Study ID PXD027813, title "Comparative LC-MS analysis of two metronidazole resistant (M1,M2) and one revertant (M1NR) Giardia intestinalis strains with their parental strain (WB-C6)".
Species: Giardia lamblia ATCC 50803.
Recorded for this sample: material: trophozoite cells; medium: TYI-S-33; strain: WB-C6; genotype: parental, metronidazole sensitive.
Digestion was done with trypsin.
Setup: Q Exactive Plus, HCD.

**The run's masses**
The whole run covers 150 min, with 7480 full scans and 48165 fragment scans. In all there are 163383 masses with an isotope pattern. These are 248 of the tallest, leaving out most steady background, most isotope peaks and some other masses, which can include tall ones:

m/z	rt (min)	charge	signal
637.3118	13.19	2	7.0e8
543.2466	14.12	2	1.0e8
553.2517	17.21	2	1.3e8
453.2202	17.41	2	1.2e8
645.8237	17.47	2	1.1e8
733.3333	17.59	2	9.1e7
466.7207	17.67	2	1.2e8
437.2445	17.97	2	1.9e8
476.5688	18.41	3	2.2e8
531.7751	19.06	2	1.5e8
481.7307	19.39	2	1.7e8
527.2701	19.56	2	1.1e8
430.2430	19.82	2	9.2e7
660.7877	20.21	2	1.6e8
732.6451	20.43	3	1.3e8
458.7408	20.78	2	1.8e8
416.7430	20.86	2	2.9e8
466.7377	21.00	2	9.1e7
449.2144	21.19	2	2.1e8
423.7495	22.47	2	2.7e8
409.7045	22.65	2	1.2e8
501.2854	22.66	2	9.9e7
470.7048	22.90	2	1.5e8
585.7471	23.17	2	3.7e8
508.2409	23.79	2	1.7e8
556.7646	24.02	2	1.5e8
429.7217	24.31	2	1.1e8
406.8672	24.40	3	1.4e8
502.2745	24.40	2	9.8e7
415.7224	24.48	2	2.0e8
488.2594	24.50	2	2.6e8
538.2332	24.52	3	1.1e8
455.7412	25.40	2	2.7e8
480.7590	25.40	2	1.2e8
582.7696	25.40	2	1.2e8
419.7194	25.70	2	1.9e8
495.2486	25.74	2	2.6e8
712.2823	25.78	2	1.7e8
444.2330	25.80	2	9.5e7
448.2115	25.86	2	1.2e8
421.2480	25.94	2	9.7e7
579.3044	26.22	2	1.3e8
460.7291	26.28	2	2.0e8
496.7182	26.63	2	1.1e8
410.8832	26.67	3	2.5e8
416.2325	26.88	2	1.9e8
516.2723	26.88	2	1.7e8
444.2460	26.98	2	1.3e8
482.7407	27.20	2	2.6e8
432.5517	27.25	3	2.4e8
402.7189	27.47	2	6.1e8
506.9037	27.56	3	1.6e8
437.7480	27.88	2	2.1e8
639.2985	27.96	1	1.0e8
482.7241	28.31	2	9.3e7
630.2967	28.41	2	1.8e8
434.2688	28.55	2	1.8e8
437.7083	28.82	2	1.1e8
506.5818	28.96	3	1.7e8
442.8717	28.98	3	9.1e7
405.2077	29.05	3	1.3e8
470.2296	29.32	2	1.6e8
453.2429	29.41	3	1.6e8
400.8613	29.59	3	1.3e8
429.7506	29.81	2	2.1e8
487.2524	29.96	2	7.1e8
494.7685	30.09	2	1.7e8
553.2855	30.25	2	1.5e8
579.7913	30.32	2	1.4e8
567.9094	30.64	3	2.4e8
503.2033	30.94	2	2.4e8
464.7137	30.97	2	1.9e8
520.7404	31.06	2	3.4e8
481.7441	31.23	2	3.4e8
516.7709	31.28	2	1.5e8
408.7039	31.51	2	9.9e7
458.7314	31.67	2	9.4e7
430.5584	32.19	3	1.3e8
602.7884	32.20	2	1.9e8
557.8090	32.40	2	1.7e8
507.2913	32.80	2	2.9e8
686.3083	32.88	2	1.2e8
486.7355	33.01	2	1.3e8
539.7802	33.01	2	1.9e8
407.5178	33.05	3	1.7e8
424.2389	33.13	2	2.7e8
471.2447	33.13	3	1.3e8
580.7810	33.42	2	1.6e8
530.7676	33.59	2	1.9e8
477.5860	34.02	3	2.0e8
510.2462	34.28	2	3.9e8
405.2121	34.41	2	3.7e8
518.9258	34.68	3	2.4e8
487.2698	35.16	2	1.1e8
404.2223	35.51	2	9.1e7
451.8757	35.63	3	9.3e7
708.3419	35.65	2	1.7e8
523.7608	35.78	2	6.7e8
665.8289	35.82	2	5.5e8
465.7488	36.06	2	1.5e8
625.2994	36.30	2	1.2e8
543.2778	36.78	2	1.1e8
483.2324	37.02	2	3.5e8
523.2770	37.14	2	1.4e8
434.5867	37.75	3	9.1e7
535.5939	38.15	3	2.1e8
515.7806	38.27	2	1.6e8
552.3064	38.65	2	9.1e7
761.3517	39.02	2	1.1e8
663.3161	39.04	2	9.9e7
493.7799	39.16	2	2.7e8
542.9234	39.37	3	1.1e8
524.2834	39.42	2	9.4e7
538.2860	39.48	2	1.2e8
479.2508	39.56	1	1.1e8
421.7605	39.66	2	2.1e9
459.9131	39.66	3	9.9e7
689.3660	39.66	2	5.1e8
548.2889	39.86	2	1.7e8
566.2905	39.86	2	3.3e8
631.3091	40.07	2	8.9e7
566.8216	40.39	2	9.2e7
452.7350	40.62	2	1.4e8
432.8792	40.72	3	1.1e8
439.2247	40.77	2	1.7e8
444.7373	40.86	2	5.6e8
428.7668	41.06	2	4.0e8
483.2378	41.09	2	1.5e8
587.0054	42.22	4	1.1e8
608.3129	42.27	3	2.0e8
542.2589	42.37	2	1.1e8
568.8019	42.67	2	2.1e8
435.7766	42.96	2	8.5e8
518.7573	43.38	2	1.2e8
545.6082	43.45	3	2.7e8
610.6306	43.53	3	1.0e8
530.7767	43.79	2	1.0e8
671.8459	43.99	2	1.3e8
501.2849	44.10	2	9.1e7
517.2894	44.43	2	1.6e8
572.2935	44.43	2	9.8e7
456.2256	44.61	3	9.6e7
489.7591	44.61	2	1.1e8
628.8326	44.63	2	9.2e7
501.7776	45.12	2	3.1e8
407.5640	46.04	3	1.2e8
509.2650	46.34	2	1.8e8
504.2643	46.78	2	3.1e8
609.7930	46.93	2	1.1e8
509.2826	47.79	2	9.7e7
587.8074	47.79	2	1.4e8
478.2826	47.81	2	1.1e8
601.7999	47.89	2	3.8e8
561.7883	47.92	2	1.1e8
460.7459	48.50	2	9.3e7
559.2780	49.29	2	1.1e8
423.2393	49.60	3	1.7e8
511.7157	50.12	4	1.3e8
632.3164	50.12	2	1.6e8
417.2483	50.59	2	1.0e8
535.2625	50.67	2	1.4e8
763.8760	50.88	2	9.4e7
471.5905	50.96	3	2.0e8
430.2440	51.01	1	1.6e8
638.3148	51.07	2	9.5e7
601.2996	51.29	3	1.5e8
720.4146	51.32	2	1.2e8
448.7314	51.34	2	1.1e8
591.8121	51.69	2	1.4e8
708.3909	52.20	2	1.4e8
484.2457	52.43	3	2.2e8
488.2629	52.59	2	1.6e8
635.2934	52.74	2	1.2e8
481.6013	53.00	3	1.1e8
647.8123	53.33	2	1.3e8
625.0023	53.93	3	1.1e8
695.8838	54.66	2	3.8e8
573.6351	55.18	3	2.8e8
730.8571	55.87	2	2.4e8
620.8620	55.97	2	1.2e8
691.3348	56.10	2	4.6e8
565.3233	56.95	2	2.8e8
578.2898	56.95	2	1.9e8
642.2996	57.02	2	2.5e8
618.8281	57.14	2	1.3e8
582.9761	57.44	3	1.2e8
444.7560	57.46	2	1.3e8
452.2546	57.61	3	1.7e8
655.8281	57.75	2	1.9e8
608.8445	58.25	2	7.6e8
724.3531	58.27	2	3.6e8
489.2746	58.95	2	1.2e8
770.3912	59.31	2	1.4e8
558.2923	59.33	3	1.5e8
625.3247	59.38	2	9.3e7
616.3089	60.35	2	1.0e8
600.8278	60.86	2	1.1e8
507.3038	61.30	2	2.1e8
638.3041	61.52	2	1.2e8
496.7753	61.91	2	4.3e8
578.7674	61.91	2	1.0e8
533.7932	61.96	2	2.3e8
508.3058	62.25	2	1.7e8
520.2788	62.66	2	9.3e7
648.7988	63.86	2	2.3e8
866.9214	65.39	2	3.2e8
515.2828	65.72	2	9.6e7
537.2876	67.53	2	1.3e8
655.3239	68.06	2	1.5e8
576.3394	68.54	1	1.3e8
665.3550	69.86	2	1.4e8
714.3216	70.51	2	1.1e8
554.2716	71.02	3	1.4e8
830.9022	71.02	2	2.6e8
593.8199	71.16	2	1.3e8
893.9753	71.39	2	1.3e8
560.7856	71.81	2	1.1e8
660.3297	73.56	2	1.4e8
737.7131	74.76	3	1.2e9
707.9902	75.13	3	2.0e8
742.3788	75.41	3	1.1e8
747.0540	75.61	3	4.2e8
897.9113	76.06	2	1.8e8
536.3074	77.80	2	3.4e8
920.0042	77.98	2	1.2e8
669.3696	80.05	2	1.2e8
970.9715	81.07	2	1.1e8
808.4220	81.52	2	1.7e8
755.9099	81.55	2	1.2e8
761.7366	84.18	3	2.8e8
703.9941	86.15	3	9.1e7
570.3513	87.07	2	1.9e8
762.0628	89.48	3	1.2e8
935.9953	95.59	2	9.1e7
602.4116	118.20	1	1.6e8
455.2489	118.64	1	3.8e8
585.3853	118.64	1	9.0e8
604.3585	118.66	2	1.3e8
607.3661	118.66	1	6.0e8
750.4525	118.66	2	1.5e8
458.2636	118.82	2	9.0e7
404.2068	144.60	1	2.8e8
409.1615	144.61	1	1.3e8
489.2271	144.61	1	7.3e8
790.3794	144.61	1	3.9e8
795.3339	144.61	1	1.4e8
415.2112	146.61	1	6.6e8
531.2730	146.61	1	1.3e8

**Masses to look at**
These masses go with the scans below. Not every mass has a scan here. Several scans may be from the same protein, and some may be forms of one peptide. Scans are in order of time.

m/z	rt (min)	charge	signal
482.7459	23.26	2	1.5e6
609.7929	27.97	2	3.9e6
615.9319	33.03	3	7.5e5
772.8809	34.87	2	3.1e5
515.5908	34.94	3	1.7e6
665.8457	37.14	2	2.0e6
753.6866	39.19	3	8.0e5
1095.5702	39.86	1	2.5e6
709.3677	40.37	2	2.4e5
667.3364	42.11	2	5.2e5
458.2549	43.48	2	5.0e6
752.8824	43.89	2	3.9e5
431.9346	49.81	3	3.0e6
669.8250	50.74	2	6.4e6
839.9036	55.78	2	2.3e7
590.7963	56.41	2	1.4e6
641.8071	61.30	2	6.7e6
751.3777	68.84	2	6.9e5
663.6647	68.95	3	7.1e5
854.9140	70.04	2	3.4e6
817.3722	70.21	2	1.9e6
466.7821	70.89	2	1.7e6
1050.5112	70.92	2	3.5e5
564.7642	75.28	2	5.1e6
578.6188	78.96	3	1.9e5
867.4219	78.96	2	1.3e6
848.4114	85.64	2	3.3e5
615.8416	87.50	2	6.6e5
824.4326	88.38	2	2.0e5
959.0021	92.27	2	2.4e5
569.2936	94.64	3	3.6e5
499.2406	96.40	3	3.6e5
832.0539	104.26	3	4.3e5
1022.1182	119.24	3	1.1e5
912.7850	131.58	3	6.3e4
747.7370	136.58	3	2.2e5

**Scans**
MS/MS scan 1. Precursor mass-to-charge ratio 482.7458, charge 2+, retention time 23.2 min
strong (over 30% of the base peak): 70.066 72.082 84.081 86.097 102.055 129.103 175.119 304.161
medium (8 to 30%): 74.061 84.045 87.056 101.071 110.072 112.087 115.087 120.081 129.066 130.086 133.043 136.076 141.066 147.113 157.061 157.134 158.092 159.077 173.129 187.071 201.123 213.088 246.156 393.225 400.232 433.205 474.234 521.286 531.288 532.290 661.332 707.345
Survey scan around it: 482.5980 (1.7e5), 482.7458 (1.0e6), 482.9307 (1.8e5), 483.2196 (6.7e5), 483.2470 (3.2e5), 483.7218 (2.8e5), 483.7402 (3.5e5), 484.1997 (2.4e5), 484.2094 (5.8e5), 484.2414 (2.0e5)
Matched peaks: y1 175.119; y2 304.161; y3 433.205; b4 532.290; b5 661.332; y1-NH3 158.092; b3-NH3 400.232; precursor-NH3++ 474.234; immonium E-H2O 84.045; immonium L/I 86.097; immonium E 102.055; immonium R-NH3 112.087; immonium F 120.081
Suggested sequence: RIFDEER 95%
From: Coiled-coil protein (GL50803_0011867, A8BC51)

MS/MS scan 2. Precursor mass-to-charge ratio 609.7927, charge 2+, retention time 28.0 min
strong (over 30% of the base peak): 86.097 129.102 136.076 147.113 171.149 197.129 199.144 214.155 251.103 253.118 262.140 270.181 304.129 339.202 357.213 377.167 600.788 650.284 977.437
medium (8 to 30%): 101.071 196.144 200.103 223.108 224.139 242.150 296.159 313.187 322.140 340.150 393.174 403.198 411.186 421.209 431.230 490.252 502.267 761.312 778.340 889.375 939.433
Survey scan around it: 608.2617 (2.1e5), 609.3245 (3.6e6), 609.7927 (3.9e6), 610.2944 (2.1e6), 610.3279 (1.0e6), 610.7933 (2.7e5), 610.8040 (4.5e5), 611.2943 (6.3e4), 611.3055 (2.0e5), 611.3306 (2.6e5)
Matched peaks: y1 147.113; y2 262.140; y3 377.167; y4 490.252; y5 650.284; y6 778.340; y8 977.437; b2 242.150; b3 313.187; y1-H2O 129.102; y6-NH3 761.312; y7-NH3 889.375; b2-H2O 224.139; b3-NH3 296.159; b8-H2O 939.433; a1 101.071; a2 214.155; precursor-H2O++ 600.788; internal AQ 200.103; immonium L/I 86.097
Suggested sequence: QLAQQC[Carbamidomethyl]LDDK 99%
From: Coiled-coil protein (GL50803_0011867, A8BC51)

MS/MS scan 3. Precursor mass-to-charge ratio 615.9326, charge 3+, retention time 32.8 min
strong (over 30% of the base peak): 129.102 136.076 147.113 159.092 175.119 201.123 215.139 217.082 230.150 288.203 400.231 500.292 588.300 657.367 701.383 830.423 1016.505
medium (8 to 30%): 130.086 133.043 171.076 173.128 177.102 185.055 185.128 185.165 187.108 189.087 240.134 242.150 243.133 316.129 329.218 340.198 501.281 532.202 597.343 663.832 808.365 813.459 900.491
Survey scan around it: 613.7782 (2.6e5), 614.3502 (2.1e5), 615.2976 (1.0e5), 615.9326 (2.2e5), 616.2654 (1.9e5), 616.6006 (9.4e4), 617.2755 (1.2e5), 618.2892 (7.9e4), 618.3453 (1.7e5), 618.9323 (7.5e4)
Matched peaks: y1 147.113; y12++ 663.832; y14++ 808.365; y1-H2O 129.102; y1-NH3 130.086; immonium C(cam) 133.043
Suggested sequence: DDC[Carbamidomethyl]ETLQHHANFGSSK 60%
From: Coiled-coil protein (GL50803_0011867, A8BC51), if the peptide is right

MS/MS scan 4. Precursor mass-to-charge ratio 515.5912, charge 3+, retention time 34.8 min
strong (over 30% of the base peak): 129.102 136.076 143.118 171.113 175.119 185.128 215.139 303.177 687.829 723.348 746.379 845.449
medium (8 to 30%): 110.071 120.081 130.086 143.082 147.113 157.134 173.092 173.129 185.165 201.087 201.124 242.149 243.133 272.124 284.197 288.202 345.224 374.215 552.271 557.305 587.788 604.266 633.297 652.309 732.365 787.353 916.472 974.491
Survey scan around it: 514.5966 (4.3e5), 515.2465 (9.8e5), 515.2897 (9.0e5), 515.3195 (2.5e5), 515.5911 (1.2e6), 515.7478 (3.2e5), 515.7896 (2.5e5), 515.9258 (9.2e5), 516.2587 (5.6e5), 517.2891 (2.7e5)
Matched peaks: y1 175.119; y2 303.177; y3 374.215; y5 604.266; y6 732.365; y7 845.449; y8 974.491; y9++ 552.271; y10++ 587.788; y11++ 652.309; y12++ 687.829; y13++ 723.348; b2 171.113; b3 242.149; a2 143.118; internal AA 143.082; internal AE-CO 173.092; internal AE 201.087; internal EI-CO 215.139; internal EI 243.133; internal AAE 272.124
Suggested sequence: VAAEAEEIKDDAQR 99%
From: IAD-5 dynein heavy chain (GL50803_00111950, A0A644F9X9)

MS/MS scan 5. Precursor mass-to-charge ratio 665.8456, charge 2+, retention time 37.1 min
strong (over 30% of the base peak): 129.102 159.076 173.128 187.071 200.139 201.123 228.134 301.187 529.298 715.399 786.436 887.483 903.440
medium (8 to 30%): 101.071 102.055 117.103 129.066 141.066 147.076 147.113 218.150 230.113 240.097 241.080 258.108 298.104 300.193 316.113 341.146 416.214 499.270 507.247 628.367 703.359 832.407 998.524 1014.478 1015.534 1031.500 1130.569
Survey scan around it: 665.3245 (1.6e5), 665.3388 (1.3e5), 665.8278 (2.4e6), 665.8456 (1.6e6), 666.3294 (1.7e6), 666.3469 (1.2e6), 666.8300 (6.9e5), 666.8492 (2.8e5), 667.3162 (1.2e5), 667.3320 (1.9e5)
Matched peaks: y1 147.113; y2 218.150; y6 703.359; y7 832.407; y8 903.440; y9 1031.500; y10 1130.569; b2 201.123; b3 300.193; b9 1014.478; y1-H2O 129.102; y2-H2O 200.139; y9-H2O++ 507.247; a2 173.128; immonium Q 101.071; immonium E 102.055
Suggested sequence: TVVQAEEQEVAK 99%
From: IAD-5 dynein heavy chain (GL50803_00111950, A0A644F9X9)
Another precursor seems to contribute: GEEQTASVIDGPK (2+, m/z 665.83): b2 187.071; y3 301.187; b3 316.113; y4 416.214; y5 529.298; y6 628.367; y7 715.399; y8 786.436; y9 887.483

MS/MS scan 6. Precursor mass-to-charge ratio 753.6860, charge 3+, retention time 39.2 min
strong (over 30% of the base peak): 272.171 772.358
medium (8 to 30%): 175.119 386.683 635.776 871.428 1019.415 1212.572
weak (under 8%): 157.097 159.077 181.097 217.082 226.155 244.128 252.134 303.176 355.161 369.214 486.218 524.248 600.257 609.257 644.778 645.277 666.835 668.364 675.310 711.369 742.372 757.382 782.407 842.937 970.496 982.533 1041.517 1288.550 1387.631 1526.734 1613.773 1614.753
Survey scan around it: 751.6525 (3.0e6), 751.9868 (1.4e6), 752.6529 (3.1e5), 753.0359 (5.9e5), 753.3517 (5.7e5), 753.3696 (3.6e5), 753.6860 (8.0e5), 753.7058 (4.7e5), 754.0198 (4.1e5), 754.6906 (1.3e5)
Matched peaks: y1 175.119; y2 303.176; y5 675.310; y6 772.358; y6++ 386.683; y7 871.428; y8 970.496; y9 1041.517; b2 159.077; b9 1019.415; b11++ 609.257; b12 1288.550; b12++ 644.778; b13 1387.631; b5-NH3 486.218; b11-H2O++ 600.257; b12-H2O++ 635.776; internal DT 217.082; internal PTAV 369.214; b12++ isotope 645.277
Suggested sequence: SADTKEEEEPTAVVPNEEQR with an M+1 precursor 90%
From: IAD-5 dynein heavy chain (GL50803_00111950, A0A644F9X9)

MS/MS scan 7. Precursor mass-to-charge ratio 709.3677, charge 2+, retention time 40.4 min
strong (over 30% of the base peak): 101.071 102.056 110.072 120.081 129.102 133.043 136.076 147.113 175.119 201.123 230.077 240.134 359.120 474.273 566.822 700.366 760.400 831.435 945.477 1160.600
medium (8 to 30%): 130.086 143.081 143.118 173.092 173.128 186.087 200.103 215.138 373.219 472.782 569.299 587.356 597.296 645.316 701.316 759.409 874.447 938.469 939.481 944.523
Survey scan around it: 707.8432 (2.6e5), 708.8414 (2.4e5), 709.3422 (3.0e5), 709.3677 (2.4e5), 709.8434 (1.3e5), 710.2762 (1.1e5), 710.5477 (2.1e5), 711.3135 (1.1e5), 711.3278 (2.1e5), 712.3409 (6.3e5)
Matched peaks: y1 175.119; y7 760.400; y8 831.435; y9 944.523; y11 1160.600; b2-H2O 240.134; b5-H2O 569.299; a1 102.056; precursor-H2O++ 700.366; immonium Q 101.071
Suggested sequence: EKDTIASQLAEGR 90%
From: IAD-5 dynein heavy chain (GL50803_00111950, A0A644F9X9)

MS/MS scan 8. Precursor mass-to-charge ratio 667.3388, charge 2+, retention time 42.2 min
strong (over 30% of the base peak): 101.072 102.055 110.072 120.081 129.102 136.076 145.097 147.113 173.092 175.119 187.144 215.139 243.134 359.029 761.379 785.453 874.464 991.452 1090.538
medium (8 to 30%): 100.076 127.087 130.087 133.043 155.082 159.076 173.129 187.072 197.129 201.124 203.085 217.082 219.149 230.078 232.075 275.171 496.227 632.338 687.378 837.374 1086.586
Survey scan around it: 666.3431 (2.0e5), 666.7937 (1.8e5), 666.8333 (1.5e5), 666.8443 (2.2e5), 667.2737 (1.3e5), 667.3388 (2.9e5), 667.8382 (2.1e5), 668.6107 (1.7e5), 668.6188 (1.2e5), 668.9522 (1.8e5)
Matched peaks: y1 175.119; y5 632.338; y6 761.379; y7 874.464; y9 1090.538; b2 243.134; a2 215.139; immonium Q 101.072; immonium E 102.055
Suggested sequence: LESEIEETQVR with an M+1 precursor 99%
From: IAD-5 dynein heavy chain (GL50803_00111950, A0A644F9X9)

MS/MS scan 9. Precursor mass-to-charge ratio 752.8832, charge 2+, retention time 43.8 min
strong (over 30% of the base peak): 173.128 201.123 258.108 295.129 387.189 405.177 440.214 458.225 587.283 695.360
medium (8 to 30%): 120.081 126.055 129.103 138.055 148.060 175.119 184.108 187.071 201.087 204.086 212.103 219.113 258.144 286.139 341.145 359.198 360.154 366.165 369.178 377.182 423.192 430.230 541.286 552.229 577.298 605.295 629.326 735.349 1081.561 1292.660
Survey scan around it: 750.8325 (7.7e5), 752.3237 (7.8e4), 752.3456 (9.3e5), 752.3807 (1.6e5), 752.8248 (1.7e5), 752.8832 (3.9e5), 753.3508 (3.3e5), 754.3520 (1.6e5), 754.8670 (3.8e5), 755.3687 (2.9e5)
Matched peaks: y1 175.119; y5 629.326; y9 1081.561; y9++ 541.286; y11 1292.660; y12++ 695.360; b2 212.103; a2 184.108
Suggested sequence: NPPNPQQVPLEDR with an M+1 precursor 85%
From: IAD-5 dynein heavy chain (GL50803_00111950, A0A644F9X9)

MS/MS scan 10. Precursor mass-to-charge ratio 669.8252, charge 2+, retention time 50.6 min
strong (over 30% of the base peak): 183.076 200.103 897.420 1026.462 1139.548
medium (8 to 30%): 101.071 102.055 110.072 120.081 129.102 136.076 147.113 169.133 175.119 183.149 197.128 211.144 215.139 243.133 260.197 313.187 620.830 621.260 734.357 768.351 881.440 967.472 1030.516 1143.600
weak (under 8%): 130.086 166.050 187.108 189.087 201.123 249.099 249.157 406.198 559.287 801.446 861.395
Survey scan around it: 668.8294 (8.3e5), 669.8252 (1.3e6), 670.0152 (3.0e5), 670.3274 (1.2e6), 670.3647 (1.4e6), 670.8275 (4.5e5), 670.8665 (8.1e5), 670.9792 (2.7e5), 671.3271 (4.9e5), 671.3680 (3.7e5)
Matched peaks: y1 147.113; y6 734.357; y7 897.420; y8 1026.462; y9 1139.548; b2 200.103; b3 313.187; y1-H2O 129.102; y1-NH3 130.086; b2-NH3 183.076; internal LS 201.123; internal LE-CO 215.139; internal LE 243.133; internal LEY 406.198; immonium Q 101.071; immonium E 102.055; immonium Y 136.076
Suggested sequence: AQLEYLSEEEK 99%
From: Coiled-coil protein (GL50803_0011867, A8BC51)

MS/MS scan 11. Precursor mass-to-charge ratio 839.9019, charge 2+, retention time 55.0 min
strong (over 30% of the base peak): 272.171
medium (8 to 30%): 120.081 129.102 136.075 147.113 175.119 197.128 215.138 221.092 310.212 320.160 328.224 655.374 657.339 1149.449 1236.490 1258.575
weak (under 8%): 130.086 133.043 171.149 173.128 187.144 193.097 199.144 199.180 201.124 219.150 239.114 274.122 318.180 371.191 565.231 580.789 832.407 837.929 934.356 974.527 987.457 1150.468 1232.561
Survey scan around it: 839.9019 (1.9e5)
Matched peaks: y1 175.119; y2 272.171; y8 934.356; y11 1149.449; y12 1236.490; b2 215.138; b3 328.224; b2-H2O 197.128; b3-H2O 310.212; a2 187.144; internal LS-CO 173.128; internal LS 201.124; immonium C(cam) 133.043
Suggested sequence: LTLLSGSAC[Carbamidomethyl]DSNADPR with an M+2 precursor 90%
From: IAD-5 dynein heavy chain (GL50803_00111950, A0A644F9X9)

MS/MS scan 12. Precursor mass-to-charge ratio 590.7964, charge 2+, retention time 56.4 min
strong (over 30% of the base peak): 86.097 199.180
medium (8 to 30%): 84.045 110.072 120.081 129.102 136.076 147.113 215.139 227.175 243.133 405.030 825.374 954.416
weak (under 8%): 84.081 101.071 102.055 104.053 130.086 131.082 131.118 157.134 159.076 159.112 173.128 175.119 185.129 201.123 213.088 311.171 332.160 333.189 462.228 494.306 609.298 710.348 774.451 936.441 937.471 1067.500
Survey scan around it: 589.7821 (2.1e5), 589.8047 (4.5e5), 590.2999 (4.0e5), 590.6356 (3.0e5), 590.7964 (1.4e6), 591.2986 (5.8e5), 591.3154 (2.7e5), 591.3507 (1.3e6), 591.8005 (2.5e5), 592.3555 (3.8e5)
Matched peaks: y1 175.119; y3 333.189; y4 462.228; y5 609.298; y6 710.348; y7 825.374; y8 954.416; y9 1067.500; b2 227.175; a2 199.180; internal SA-CO 131.082; internal SA 159.076; internal LE-CO 215.139; internal LE 243.133; immonium E-H2O 84.045; immonium L/I 86.097; immonium E 102.055; immonium F 120.081
Suggested sequence: LLEDTFESAR 99%
From: IAD-5 dynein heavy chain (GL50803_00111950, A0A644F9X9)

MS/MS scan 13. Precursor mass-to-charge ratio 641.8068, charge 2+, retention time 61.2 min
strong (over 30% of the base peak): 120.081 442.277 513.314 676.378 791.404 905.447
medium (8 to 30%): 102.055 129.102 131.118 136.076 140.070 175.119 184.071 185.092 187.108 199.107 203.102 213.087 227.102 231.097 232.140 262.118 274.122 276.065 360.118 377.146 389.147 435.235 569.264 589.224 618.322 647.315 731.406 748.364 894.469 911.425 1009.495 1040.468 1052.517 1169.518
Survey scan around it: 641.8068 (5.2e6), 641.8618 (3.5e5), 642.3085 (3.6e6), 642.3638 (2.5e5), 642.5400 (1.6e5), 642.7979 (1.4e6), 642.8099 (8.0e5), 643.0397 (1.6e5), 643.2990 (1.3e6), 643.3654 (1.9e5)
Matched peaks: y1 175.119; y5 618.322; y6 731.406; y7 894.469; y8 1009.495; y9 1169.518; b2 274.122; b3 389.147; immonium E 102.055; immonium Y 136.076
Suggested sequence: IC[Carbamidomethyl]DYLSQVER 99%
From: Coiled-coil protein (GL50803_0011867, A8BC51)

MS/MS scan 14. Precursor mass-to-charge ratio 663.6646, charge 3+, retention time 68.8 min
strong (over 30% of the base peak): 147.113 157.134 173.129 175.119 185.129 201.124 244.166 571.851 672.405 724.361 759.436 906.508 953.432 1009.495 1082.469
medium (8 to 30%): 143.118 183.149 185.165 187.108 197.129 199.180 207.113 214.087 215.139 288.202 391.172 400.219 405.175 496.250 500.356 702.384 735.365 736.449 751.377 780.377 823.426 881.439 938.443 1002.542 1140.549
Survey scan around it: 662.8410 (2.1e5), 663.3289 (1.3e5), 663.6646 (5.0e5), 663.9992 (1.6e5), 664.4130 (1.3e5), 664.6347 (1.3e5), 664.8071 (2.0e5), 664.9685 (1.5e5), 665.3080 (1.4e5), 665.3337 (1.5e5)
Matched peaks: y1 175.119; y2 288.202; y4 500.356; y6 672.405; y7 759.436; y8 906.508; b7 751.377; b9 953.432; b10 1082.469; y13-H2O++ 724.361; a2 143.118
Suggested sequence: VAHSQLDSDEFSGDLVIR with an M+1 precursor 90%
From: IAD-5 dynein heavy chain (GL50803_00111950, A0A644F9X9)

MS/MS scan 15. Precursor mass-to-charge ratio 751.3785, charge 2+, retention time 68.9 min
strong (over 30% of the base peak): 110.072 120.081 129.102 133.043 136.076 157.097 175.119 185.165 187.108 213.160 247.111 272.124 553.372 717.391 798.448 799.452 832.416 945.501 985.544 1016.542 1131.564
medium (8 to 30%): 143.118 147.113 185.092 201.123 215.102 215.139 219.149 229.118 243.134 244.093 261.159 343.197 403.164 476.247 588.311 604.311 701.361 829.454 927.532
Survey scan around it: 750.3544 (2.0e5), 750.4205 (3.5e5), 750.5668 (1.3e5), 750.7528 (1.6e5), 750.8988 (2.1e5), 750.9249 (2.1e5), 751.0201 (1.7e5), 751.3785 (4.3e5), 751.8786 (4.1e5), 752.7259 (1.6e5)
Matched peaks: y1 175.119; y4 476.247; y5 604.311; y6 717.391; y7 832.416; y8 945.501; y9 1016.542; y10 1131.564; b2 157.097; b3 272.124; a2 129.102; internal LQT 343.197
Suggested sequence: GVDVDALDLQTAER 99%
From: Coiled-coil protein (GL50803_0011867, A8BC51)

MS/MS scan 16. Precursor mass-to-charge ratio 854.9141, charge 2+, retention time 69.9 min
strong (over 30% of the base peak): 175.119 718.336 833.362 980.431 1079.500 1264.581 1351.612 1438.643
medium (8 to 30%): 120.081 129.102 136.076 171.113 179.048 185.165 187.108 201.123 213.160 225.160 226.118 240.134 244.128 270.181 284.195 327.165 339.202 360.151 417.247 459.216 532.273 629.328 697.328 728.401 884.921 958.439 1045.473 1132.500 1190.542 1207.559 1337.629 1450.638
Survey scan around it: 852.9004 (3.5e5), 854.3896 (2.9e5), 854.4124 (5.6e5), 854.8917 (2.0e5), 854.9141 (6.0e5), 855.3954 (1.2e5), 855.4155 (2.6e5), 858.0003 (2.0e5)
Matched peaks: y1 175.119; y3 417.247; y4 532.273; y6 718.336; y7 833.362; y8 980.431; y9 1079.500; y10 1207.559; y11 1264.581; y12 1351.612; y13 1438.643; b2 171.113; b3 270.181; b7 629.328; b8 728.401; y10-NH3 1190.542; b4-H2O 339.202; internal VS 187.108; internal GVS-H2O 226.118; internal GVS 244.128; internal SSGQ 360.151; immonium F 120.081
Suggested sequence: LGVSSGQVFDGEDLER with an M+1 precursor 99%
From: Coiled-coil protein (GL50803_0011867, A8BC51)

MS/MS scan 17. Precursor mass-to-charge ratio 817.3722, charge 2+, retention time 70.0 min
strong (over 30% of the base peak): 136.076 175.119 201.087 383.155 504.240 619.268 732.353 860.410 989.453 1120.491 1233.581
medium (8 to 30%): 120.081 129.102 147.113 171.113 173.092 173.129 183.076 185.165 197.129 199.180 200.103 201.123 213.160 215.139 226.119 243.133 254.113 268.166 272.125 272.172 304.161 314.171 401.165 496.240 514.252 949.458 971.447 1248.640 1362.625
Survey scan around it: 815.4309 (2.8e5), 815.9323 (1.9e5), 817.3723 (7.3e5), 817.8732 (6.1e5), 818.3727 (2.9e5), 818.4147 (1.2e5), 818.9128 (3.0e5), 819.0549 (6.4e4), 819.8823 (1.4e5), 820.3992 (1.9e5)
Matched peaks: y1 175.119; y2 304.161; y4 504.240; y5 619.268; y6 732.353; y7 860.410; y8 989.453; y9 1120.491; y10 1233.581; y11 1362.625; b2 201.087; b3 272.125; b4 401.165; b5 514.252; y8-H2O 971.447; b2-H2O 183.076; b3-H2O 254.113; b4-H2O 383.155; b5-H2O 496.240; a2 173.092; internal EL-CO 215.139; internal EL 243.133; internal AEL 314.171
Suggested sequence: EAAELMEQIDAEER 99%
From: Coiled-coil protein (GL50803_0011867, A8BC51)

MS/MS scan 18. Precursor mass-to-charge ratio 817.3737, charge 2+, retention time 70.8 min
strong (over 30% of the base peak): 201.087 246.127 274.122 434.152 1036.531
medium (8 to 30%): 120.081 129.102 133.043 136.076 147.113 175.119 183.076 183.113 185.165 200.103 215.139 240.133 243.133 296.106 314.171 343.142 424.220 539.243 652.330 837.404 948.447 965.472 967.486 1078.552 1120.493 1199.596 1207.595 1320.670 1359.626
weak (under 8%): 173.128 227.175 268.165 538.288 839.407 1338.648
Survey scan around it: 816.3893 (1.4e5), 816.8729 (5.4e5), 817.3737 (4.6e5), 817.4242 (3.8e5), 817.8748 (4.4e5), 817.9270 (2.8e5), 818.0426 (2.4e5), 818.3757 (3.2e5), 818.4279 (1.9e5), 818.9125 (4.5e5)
The same precursor as scan 17. The peaks in common include scan 17's b2, y1 and y9.
Matched peaks: y1 175.119; y9 1120.493; b2 201.087; b2-H2O 183.076
Suggested sequence: EAAELMEQIDAEER 60%
From: Coiled-coil protein (GL50803_0011867, A8BC51), if the peptide is right

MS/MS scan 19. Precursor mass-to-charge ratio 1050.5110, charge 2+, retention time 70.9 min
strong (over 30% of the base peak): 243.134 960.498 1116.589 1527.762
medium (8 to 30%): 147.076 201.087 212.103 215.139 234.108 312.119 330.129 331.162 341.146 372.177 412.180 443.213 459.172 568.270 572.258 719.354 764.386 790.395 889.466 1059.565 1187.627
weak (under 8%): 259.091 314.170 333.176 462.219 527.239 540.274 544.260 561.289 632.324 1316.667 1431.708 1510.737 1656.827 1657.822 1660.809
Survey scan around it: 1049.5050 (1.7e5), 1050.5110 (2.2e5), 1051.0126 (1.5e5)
Matched peaks: y3 333.176; y4 462.219; y5 561.289; y6 632.324; y7 719.354; y8 790.395; y9 889.466; y10 960.498; y11 1059.565; y12 1116.589; y13 1187.627; y14 1316.667; y16 1527.762; y16++ 764.386; b2 243.134; b3 372.177; b4 443.213; b5 572.258; y5-NH3 544.260; y16-NH3 1510.737; a2 215.139; internal EA 201.087; internal PN 212.103; internal EE 259.091; internal EEA-H2O 312.119; internal EEA 330.129; internal EPN 341.146; internal AEPN 412.180; internal EEAE 459.172; internal PNEAGV 568.270
Suggested sequence: LEEAEPNEAGVAVASAVEGEK with an M+1 precursor 99%
From: IAD-5 dynein heavy chain (GL50803_00111950, A0A644F9X9)

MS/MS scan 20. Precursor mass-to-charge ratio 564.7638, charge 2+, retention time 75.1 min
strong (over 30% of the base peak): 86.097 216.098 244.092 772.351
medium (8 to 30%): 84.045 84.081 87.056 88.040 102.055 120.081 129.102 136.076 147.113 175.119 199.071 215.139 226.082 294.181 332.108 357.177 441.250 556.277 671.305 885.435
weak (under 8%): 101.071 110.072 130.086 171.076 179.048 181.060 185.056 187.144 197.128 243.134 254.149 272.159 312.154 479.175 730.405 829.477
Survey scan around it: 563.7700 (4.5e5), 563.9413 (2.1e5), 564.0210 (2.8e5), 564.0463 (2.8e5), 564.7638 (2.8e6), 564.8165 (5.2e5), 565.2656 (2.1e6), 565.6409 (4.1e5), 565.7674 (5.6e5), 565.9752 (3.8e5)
Matched peaks: y1 147.113; y2 294.181; y3 441.250; y4 556.277; y5 671.305; y6 772.351; y7 885.435; b2 244.092; b3 357.177; y1-H2O 129.102; y1-NH3 130.086; b2-H2O 226.082; a1 87.056; a2 216.098; internal IT-CO 187.144; internal IT-H2O 197.128; internal IT 215.139; internal EI 243.134; internal TDD 332.108; internal TDDF 479.175; immonium E-H2O 84.045; immonium K-NH3 84.081; immonium L/I 86.097; immonium D 88.040; immonium E 102.055; immonium F 120.081
Suggested sequence: NEITDDFFK 99%
From: Coiled-coil protein (GL50803_0011867, A8BC51)

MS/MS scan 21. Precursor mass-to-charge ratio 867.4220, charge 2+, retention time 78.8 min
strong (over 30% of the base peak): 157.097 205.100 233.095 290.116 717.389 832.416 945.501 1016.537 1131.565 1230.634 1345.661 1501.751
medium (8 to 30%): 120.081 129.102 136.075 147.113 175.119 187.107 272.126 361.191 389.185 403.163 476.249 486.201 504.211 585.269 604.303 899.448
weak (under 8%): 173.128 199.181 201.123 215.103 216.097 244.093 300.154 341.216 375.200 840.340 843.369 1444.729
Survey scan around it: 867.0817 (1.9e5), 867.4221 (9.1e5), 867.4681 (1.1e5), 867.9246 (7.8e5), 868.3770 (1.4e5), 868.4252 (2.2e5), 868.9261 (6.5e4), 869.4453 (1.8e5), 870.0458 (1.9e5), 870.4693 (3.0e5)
Against scan 15, this peptide measures about 232.09 Da heavier. Recurring here: scan 15's y1, y4, y5, y6, y7, y8, y9 and y10. Moved by the same mass: scan 15's b2 to 389.185 (b4 here), b3 to 504.211 (b5 here).
Matched peaks: y1 175.119; y3 375.200; y4 476.249; y5 604.303; y6 717.389; y7 832.416; y8 945.501; y9 1016.537; y10 1131.565; y11 1230.634; y12 1345.661; y13 1444.729; y14 1501.751; b2 233.095; b3 290.116; b4 389.185; b5 504.211; b5-H2O 486.201; b6-H2O 585.269; a2 205.100; a4 361.191; internal GV-CO 129.102; internal GV 157.097; internal VD-CO 187.107; internal VD 215.103; internal GVD 272.126; internal DAL 300.154; internal MGVD 403.163
Suggested sequence: TMGVDVDALDLQTAER 99%
From: Coiled-coil protein (GL50803_0011867, A8BC51)

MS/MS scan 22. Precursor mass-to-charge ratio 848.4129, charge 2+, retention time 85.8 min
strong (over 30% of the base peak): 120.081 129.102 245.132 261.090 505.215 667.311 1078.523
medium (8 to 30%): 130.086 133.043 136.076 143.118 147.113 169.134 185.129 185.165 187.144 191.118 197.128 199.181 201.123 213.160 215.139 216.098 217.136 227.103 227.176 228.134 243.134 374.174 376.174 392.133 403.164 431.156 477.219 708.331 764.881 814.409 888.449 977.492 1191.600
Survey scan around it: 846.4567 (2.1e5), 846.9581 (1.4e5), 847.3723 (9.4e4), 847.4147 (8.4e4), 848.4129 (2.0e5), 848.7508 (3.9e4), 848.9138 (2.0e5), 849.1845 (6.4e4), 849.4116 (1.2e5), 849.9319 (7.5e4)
Matched peaks: y1 147.113; y5 667.311; y10 1078.523; y11 1191.600; b2 245.132; b3 376.174; b4 505.215; y1-H2O 129.102; y1-NH3 130.086; a2 217.136; a4 477.219; internal SAG 216.098; internal AGV 228.134; internal MEI 374.174; internal MME 392.133; immonium Y 136.076
Suggested sequence: LMMEIPSAGVPMEYK 90%
From: Coiled-coil protein (GL50803_0011867, A8BC51)

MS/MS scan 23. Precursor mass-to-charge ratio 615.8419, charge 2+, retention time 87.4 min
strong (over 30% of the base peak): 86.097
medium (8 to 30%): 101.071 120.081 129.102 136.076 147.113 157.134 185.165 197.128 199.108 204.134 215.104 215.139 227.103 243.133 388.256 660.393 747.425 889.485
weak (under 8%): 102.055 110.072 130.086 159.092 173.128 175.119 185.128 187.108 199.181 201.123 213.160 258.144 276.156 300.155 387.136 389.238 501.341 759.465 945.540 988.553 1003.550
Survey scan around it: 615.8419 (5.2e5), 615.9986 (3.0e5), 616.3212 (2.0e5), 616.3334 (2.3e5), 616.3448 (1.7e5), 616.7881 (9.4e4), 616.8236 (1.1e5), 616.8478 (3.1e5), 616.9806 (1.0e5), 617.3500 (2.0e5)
Matched peaks: y1 147.113; y2 204.134; y4 388.256; y5 501.341; y8 889.485; y9 988.553; b2 243.133; y1-H2O 129.102; y1-NH3 130.086; y2-NH3 187.108; a1 102.055; a2 215.139; internal IA-CO 157.134; internal IA 185.128; internal IV-CO 185.165; internal IV 213.160; internal VD 215.104; immonium L/I 86.097
Suggested sequence: EIVDC[Carbamidomethyl]LIALGK 99%
From: WD40 repeat protein (GL50803_0016709, A8BGS8)

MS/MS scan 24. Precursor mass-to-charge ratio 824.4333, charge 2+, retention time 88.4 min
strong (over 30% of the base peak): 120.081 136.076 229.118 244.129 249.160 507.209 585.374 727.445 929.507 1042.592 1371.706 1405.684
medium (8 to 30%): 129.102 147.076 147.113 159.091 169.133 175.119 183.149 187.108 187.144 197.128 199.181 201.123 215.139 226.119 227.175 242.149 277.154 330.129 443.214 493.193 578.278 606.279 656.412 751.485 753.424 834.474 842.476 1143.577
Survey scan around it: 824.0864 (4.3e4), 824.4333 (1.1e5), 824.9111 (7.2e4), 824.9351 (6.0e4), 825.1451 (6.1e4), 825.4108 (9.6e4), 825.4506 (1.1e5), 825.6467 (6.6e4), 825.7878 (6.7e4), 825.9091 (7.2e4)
Matched peaks: y1 175.119; y5 585.374; y6 656.412; y7 727.445; y8 842.476; y9 929.507; y10 1042.592; y13 1371.706; b2 277.154; b4 507.209; b5 606.279; a2 249.160; internal IS 201.123; internal ID 229.118; internal DDV 330.129; internal IDDV 443.214; immonium Y 136.076
Suggested sequence: YIDDVISDAAPLSLR 99%
From: Uncharacterized protein (GL50803_0015376, A8BIH3)

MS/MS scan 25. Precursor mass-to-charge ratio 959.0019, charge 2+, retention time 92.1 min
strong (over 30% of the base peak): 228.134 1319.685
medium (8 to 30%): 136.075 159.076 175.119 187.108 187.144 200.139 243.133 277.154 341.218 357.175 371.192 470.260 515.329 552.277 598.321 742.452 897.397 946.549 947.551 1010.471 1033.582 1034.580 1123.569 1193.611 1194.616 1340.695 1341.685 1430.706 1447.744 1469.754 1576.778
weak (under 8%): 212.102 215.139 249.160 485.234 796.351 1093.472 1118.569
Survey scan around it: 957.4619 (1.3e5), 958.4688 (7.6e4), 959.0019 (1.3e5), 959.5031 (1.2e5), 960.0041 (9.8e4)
Matched peaks: y1 175.119; y4 552.277; y6 796.351; y7 897.397; y8 1010.471; y9 1123.569; y11 1319.685; y12 1447.744; y13 1576.778; b2 228.134; b3 341.218; b4 470.260; b5 598.321; y12-NH3 1430.706; a2 200.139; internal IT-CO 187.144; internal IT 215.139; internal IE 243.133; internal NIE 357.175; internal IEQ 371.192; internal NIEQ 485.234
Suggested sequence: INIEQPVIITEDTFER 99%
From: WD40 repeat protein (GL50803_0016709, A8BGS8)
Another precursor seems to contribute: SAEGTQFC[Carbamidomethyl]SGFGGIGGLLR (2+, m/z 957.46): b2 159.076; y5 515.329; y8 742.452; y10 946.549; y11 1033.582; y12 1193.611

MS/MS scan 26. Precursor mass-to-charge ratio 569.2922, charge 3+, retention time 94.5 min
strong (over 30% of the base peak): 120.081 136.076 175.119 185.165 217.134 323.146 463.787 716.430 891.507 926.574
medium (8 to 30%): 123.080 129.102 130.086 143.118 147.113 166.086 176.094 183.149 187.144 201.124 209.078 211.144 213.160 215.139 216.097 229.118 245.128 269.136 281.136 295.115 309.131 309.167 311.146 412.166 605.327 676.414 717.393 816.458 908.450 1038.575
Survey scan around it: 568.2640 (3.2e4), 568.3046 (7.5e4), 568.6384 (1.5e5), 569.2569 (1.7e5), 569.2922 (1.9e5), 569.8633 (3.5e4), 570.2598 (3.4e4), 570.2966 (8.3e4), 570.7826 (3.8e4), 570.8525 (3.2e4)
Matched peaks: -
Suggested sequence: no confident match

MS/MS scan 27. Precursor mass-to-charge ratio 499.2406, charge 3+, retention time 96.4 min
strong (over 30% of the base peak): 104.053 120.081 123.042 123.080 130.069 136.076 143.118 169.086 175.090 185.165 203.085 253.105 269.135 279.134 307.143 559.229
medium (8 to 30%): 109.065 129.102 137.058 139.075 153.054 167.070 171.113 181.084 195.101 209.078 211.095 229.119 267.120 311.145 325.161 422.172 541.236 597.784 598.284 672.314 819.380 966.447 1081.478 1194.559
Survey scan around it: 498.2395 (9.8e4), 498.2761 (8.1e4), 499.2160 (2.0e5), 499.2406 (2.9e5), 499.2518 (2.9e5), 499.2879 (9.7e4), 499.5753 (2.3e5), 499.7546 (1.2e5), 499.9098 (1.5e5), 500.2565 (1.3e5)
Matched peaks: -
Suggested sequence: no peptide assigned

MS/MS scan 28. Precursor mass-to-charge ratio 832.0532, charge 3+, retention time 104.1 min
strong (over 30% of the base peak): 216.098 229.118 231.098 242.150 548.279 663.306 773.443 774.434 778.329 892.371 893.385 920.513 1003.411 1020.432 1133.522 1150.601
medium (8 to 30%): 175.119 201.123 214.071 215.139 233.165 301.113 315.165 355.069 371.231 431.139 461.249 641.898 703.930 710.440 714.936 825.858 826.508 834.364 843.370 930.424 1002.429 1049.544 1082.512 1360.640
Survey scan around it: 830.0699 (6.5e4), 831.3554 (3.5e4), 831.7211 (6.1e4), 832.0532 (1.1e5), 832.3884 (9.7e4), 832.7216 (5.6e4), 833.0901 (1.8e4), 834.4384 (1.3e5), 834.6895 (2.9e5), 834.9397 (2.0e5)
Matched peaks: y1 175.119; y5 461.249; y6 548.279; y7 663.306; y8 778.329; y9 892.371; y10 1020.432; y11 1133.522; b2 216.098; b3 315.165; b7 834.364; b12 1360.640; y10-H2O 1002.429; y10-NH3 1003.411; b8-NH3 930.424; internal LD-CO 201.123; internal LD 229.118; internal IQ 242.150; internal DNA 301.113
Suggested sequence: SQVDFQELLDNAIQNDDSAGSAR with an M+1 precursor 98%
From: IAD-5 dynein heavy chain (GL50803_00111950, A0A644F9X9)

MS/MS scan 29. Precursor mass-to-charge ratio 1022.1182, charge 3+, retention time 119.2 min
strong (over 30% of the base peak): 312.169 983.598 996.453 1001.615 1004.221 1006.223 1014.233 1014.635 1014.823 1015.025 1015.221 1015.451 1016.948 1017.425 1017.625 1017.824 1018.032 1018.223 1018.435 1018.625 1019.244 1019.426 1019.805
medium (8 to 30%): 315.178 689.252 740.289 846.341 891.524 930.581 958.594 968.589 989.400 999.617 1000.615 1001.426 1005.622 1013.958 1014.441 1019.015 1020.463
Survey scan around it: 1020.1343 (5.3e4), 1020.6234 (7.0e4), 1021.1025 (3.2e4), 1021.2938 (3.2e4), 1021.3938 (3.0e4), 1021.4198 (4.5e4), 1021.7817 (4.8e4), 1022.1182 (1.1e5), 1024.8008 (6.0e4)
Matched peaks: -
Suggested sequence: unidentified

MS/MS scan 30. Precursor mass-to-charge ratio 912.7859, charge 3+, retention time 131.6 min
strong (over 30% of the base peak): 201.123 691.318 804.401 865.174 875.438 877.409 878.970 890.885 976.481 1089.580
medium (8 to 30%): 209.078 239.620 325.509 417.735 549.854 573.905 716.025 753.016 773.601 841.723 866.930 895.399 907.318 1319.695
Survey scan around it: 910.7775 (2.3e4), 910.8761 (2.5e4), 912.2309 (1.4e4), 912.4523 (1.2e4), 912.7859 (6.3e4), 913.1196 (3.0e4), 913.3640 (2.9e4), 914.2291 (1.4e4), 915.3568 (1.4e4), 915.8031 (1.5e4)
Matched peaks: y5 691.318; y6 804.401; y7 875.438; y8 976.481; b2 201.123
Suggested sequence: TVSESLDAANDSILTEITALC[Carbamidomethyl]NELR with an M+1 precursor 90%
From: IAD-5 dynein heavy chain (GL50803_00111950, A0A644F9X9)

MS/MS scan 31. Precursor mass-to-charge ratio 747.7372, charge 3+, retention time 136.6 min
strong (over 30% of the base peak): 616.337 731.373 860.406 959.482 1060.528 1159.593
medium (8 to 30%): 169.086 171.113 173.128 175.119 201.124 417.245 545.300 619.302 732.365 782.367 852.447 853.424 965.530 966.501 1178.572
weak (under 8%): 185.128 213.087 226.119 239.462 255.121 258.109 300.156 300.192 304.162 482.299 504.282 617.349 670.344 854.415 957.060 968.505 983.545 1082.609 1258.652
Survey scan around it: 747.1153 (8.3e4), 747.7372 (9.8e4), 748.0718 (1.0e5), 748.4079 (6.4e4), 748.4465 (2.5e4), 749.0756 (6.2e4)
Matched peaks: y1 175.119; y2 304.162; y3 417.245; y4 545.300; y5 616.337; y6 731.373; y7 860.406; y8 959.482; y9 1060.528; y10 1159.593; y11 1258.652; b2 171.113; b3 300.156; b6 670.344; b9 983.545; b10 1082.609; b8-H2O 852.447; b8-NH3 853.424; b9-H2O 965.530; b9-NH3 966.501; internal LS-CO 173.128; internal LS 201.124; internal EQ 258.109; internal SLV 300.192
Suggested sequence: GLEEQLLSLVVTVEDAQLER 99%
From: IAD-5 dynein heavy chain (GL50803_00111950, A0A644F9X9)

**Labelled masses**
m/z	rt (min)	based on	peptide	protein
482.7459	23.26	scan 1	RIFDEER	Coiled-coil protein (A8BC51)
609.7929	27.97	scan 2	QLAQQC[Carbamidomethyl]LDDK	Coiled-coil protein (A8BC51)
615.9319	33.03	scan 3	DDC[Carbamidomethyl]ETLQHHANFGSSK (uncertain)	Coiled-coil protein (A8BC51), if the peptide is right
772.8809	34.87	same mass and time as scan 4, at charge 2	VAAEAEEIKDDAQR	IAD-5 dynein heavy chain (A0A644F9X9)
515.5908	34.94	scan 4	VAAEAEEIKDDAQR	IAD-5 dynein heavy chain (A0A644F9X9)
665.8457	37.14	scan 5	TVVQAEEQEVAK	IAD-5 dynein heavy chain (A0A644F9X9)
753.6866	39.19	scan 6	SADTKEEEEPTAVVPNEEQR with an M+1 precursor	IAD-5 dynein heavy chain (A0A644F9X9)
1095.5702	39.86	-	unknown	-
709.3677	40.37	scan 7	EKDTIASQLAEGR	IAD-5 dynein heavy chain (A0A644F9X9)
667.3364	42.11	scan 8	LESEIEETQVR with an M+1 precursor	IAD-5 dynein heavy chain (A0A644F9X9)
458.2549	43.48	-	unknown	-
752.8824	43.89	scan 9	NPPNPQQVPLEDR with an M+1 precursor	IAD-5 dynein heavy chain (A0A644F9X9)
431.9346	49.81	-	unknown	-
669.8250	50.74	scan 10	AQLEYLSEEEK	Coiled-coil protein (A8BC51)
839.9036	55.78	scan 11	LTLLSGSAC[Carbamidomethyl]DSNADPR with an M+2 precursor	IAD-5 dynein heavy chain (A0A644F9X9)
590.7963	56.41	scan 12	LLEDTFESAR	IAD-5 dynein heavy chain (A0A644F9X9)
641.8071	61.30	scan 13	IC[Carbamidomethyl]DYLSQVER	Coiled-coil protein (A8BC51)
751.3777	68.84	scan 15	GVDVDALDLQTAER	Coiled-coil protein (A8BC51)
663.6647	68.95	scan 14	VAHSQLDSDEFSGDLVIR with an M+1 precursor	IAD-5 dynein heavy chain (A0A644F9X9)
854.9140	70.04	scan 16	LGVSSGQVFDGEDLER with an M+1 precursor	Coiled-coil protein (A8BC51)
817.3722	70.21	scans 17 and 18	EAAELMEQIDAEER	Coiled-coil protein (A8BC51)
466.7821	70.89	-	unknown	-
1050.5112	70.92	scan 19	LEEAEPNEAGVAVASAVEGEK with an M+1 precursor	IAD-5 dynein heavy chain (A0A644F9X9)
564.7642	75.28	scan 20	NEITDDFFK	Coiled-coil protein (A8BC51)
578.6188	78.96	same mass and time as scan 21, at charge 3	TMGVDVDALDLQTAER	Coiled-coil protein (A8BC51)
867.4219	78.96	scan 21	TMGVDVDALDLQTAER	Coiled-coil protein (A8BC51)
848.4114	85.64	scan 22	LMMEIPSAGVPMEYK	Coiled-coil protein (A8BC51)
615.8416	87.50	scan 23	EIVDC[Carbamidomethyl]LIALGK	WD40 repeat protein (A8BGS8)
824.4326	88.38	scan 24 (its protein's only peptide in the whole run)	YIDDVISDAAPLSLR	Uncharacterized protein (A8BIH3) (rests on one peptide)
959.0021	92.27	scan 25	INIEQPVIITEDTFER	WD40 repeat protein (A8BGS8)
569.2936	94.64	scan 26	unknown	-
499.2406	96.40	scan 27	unknown	-
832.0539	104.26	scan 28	SQVDFQELLDNAIQNDDSAGSAR with an M+1 precursor	IAD-5 dynein heavy chain (A0A644F9X9)
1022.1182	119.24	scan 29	unknown	-
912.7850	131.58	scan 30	TVSESLDAANDSILTEITALC[Carbamidomethyl]NELR with an M+1 precursor	IAD-5 dynein heavy chain (A0A644F9X9)
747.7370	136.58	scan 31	GLEEQLLSLVVTVEDAQLER	IAD-5 dynein heavy chain (A0A644F9X9)

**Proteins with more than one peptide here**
- Scans 1, 2, 10, 13, 15, 16, 17, 20, 21 and 22: 10 peptides of Coiled-coil protein (GL50803_0011867, A8BC51). These scans cover residues 25-31, 42-57, 61-74, 162-177, 220-229, 280-294, 307-316, 360-370 and 383-391 of its 398 residues. Scans 3 and 18 may belong here too.
- Scans 4, 5, 6, 7, 8, 9, 11, 12, 14, 19, 28, 30 and 31: 13 peptides of IAD-5 dynein heavy chain (GL50803_00111950, A0A644F9X9). These scans cover residues 488-512, 773-785, 787-796, 1020-1035, 1162-1182, 1774-1791, 2718-2737, 3135-3157, 3522-3547, 3727-3737 and 3977-4009 of its 5117 residues.
- Scans 23 and 25: 2 peptides of WD40 repeat protein (GL50803_0016709, A8BGS8). These scans cover residues 1442-1452 and 1889-1904 of its 1945 residues.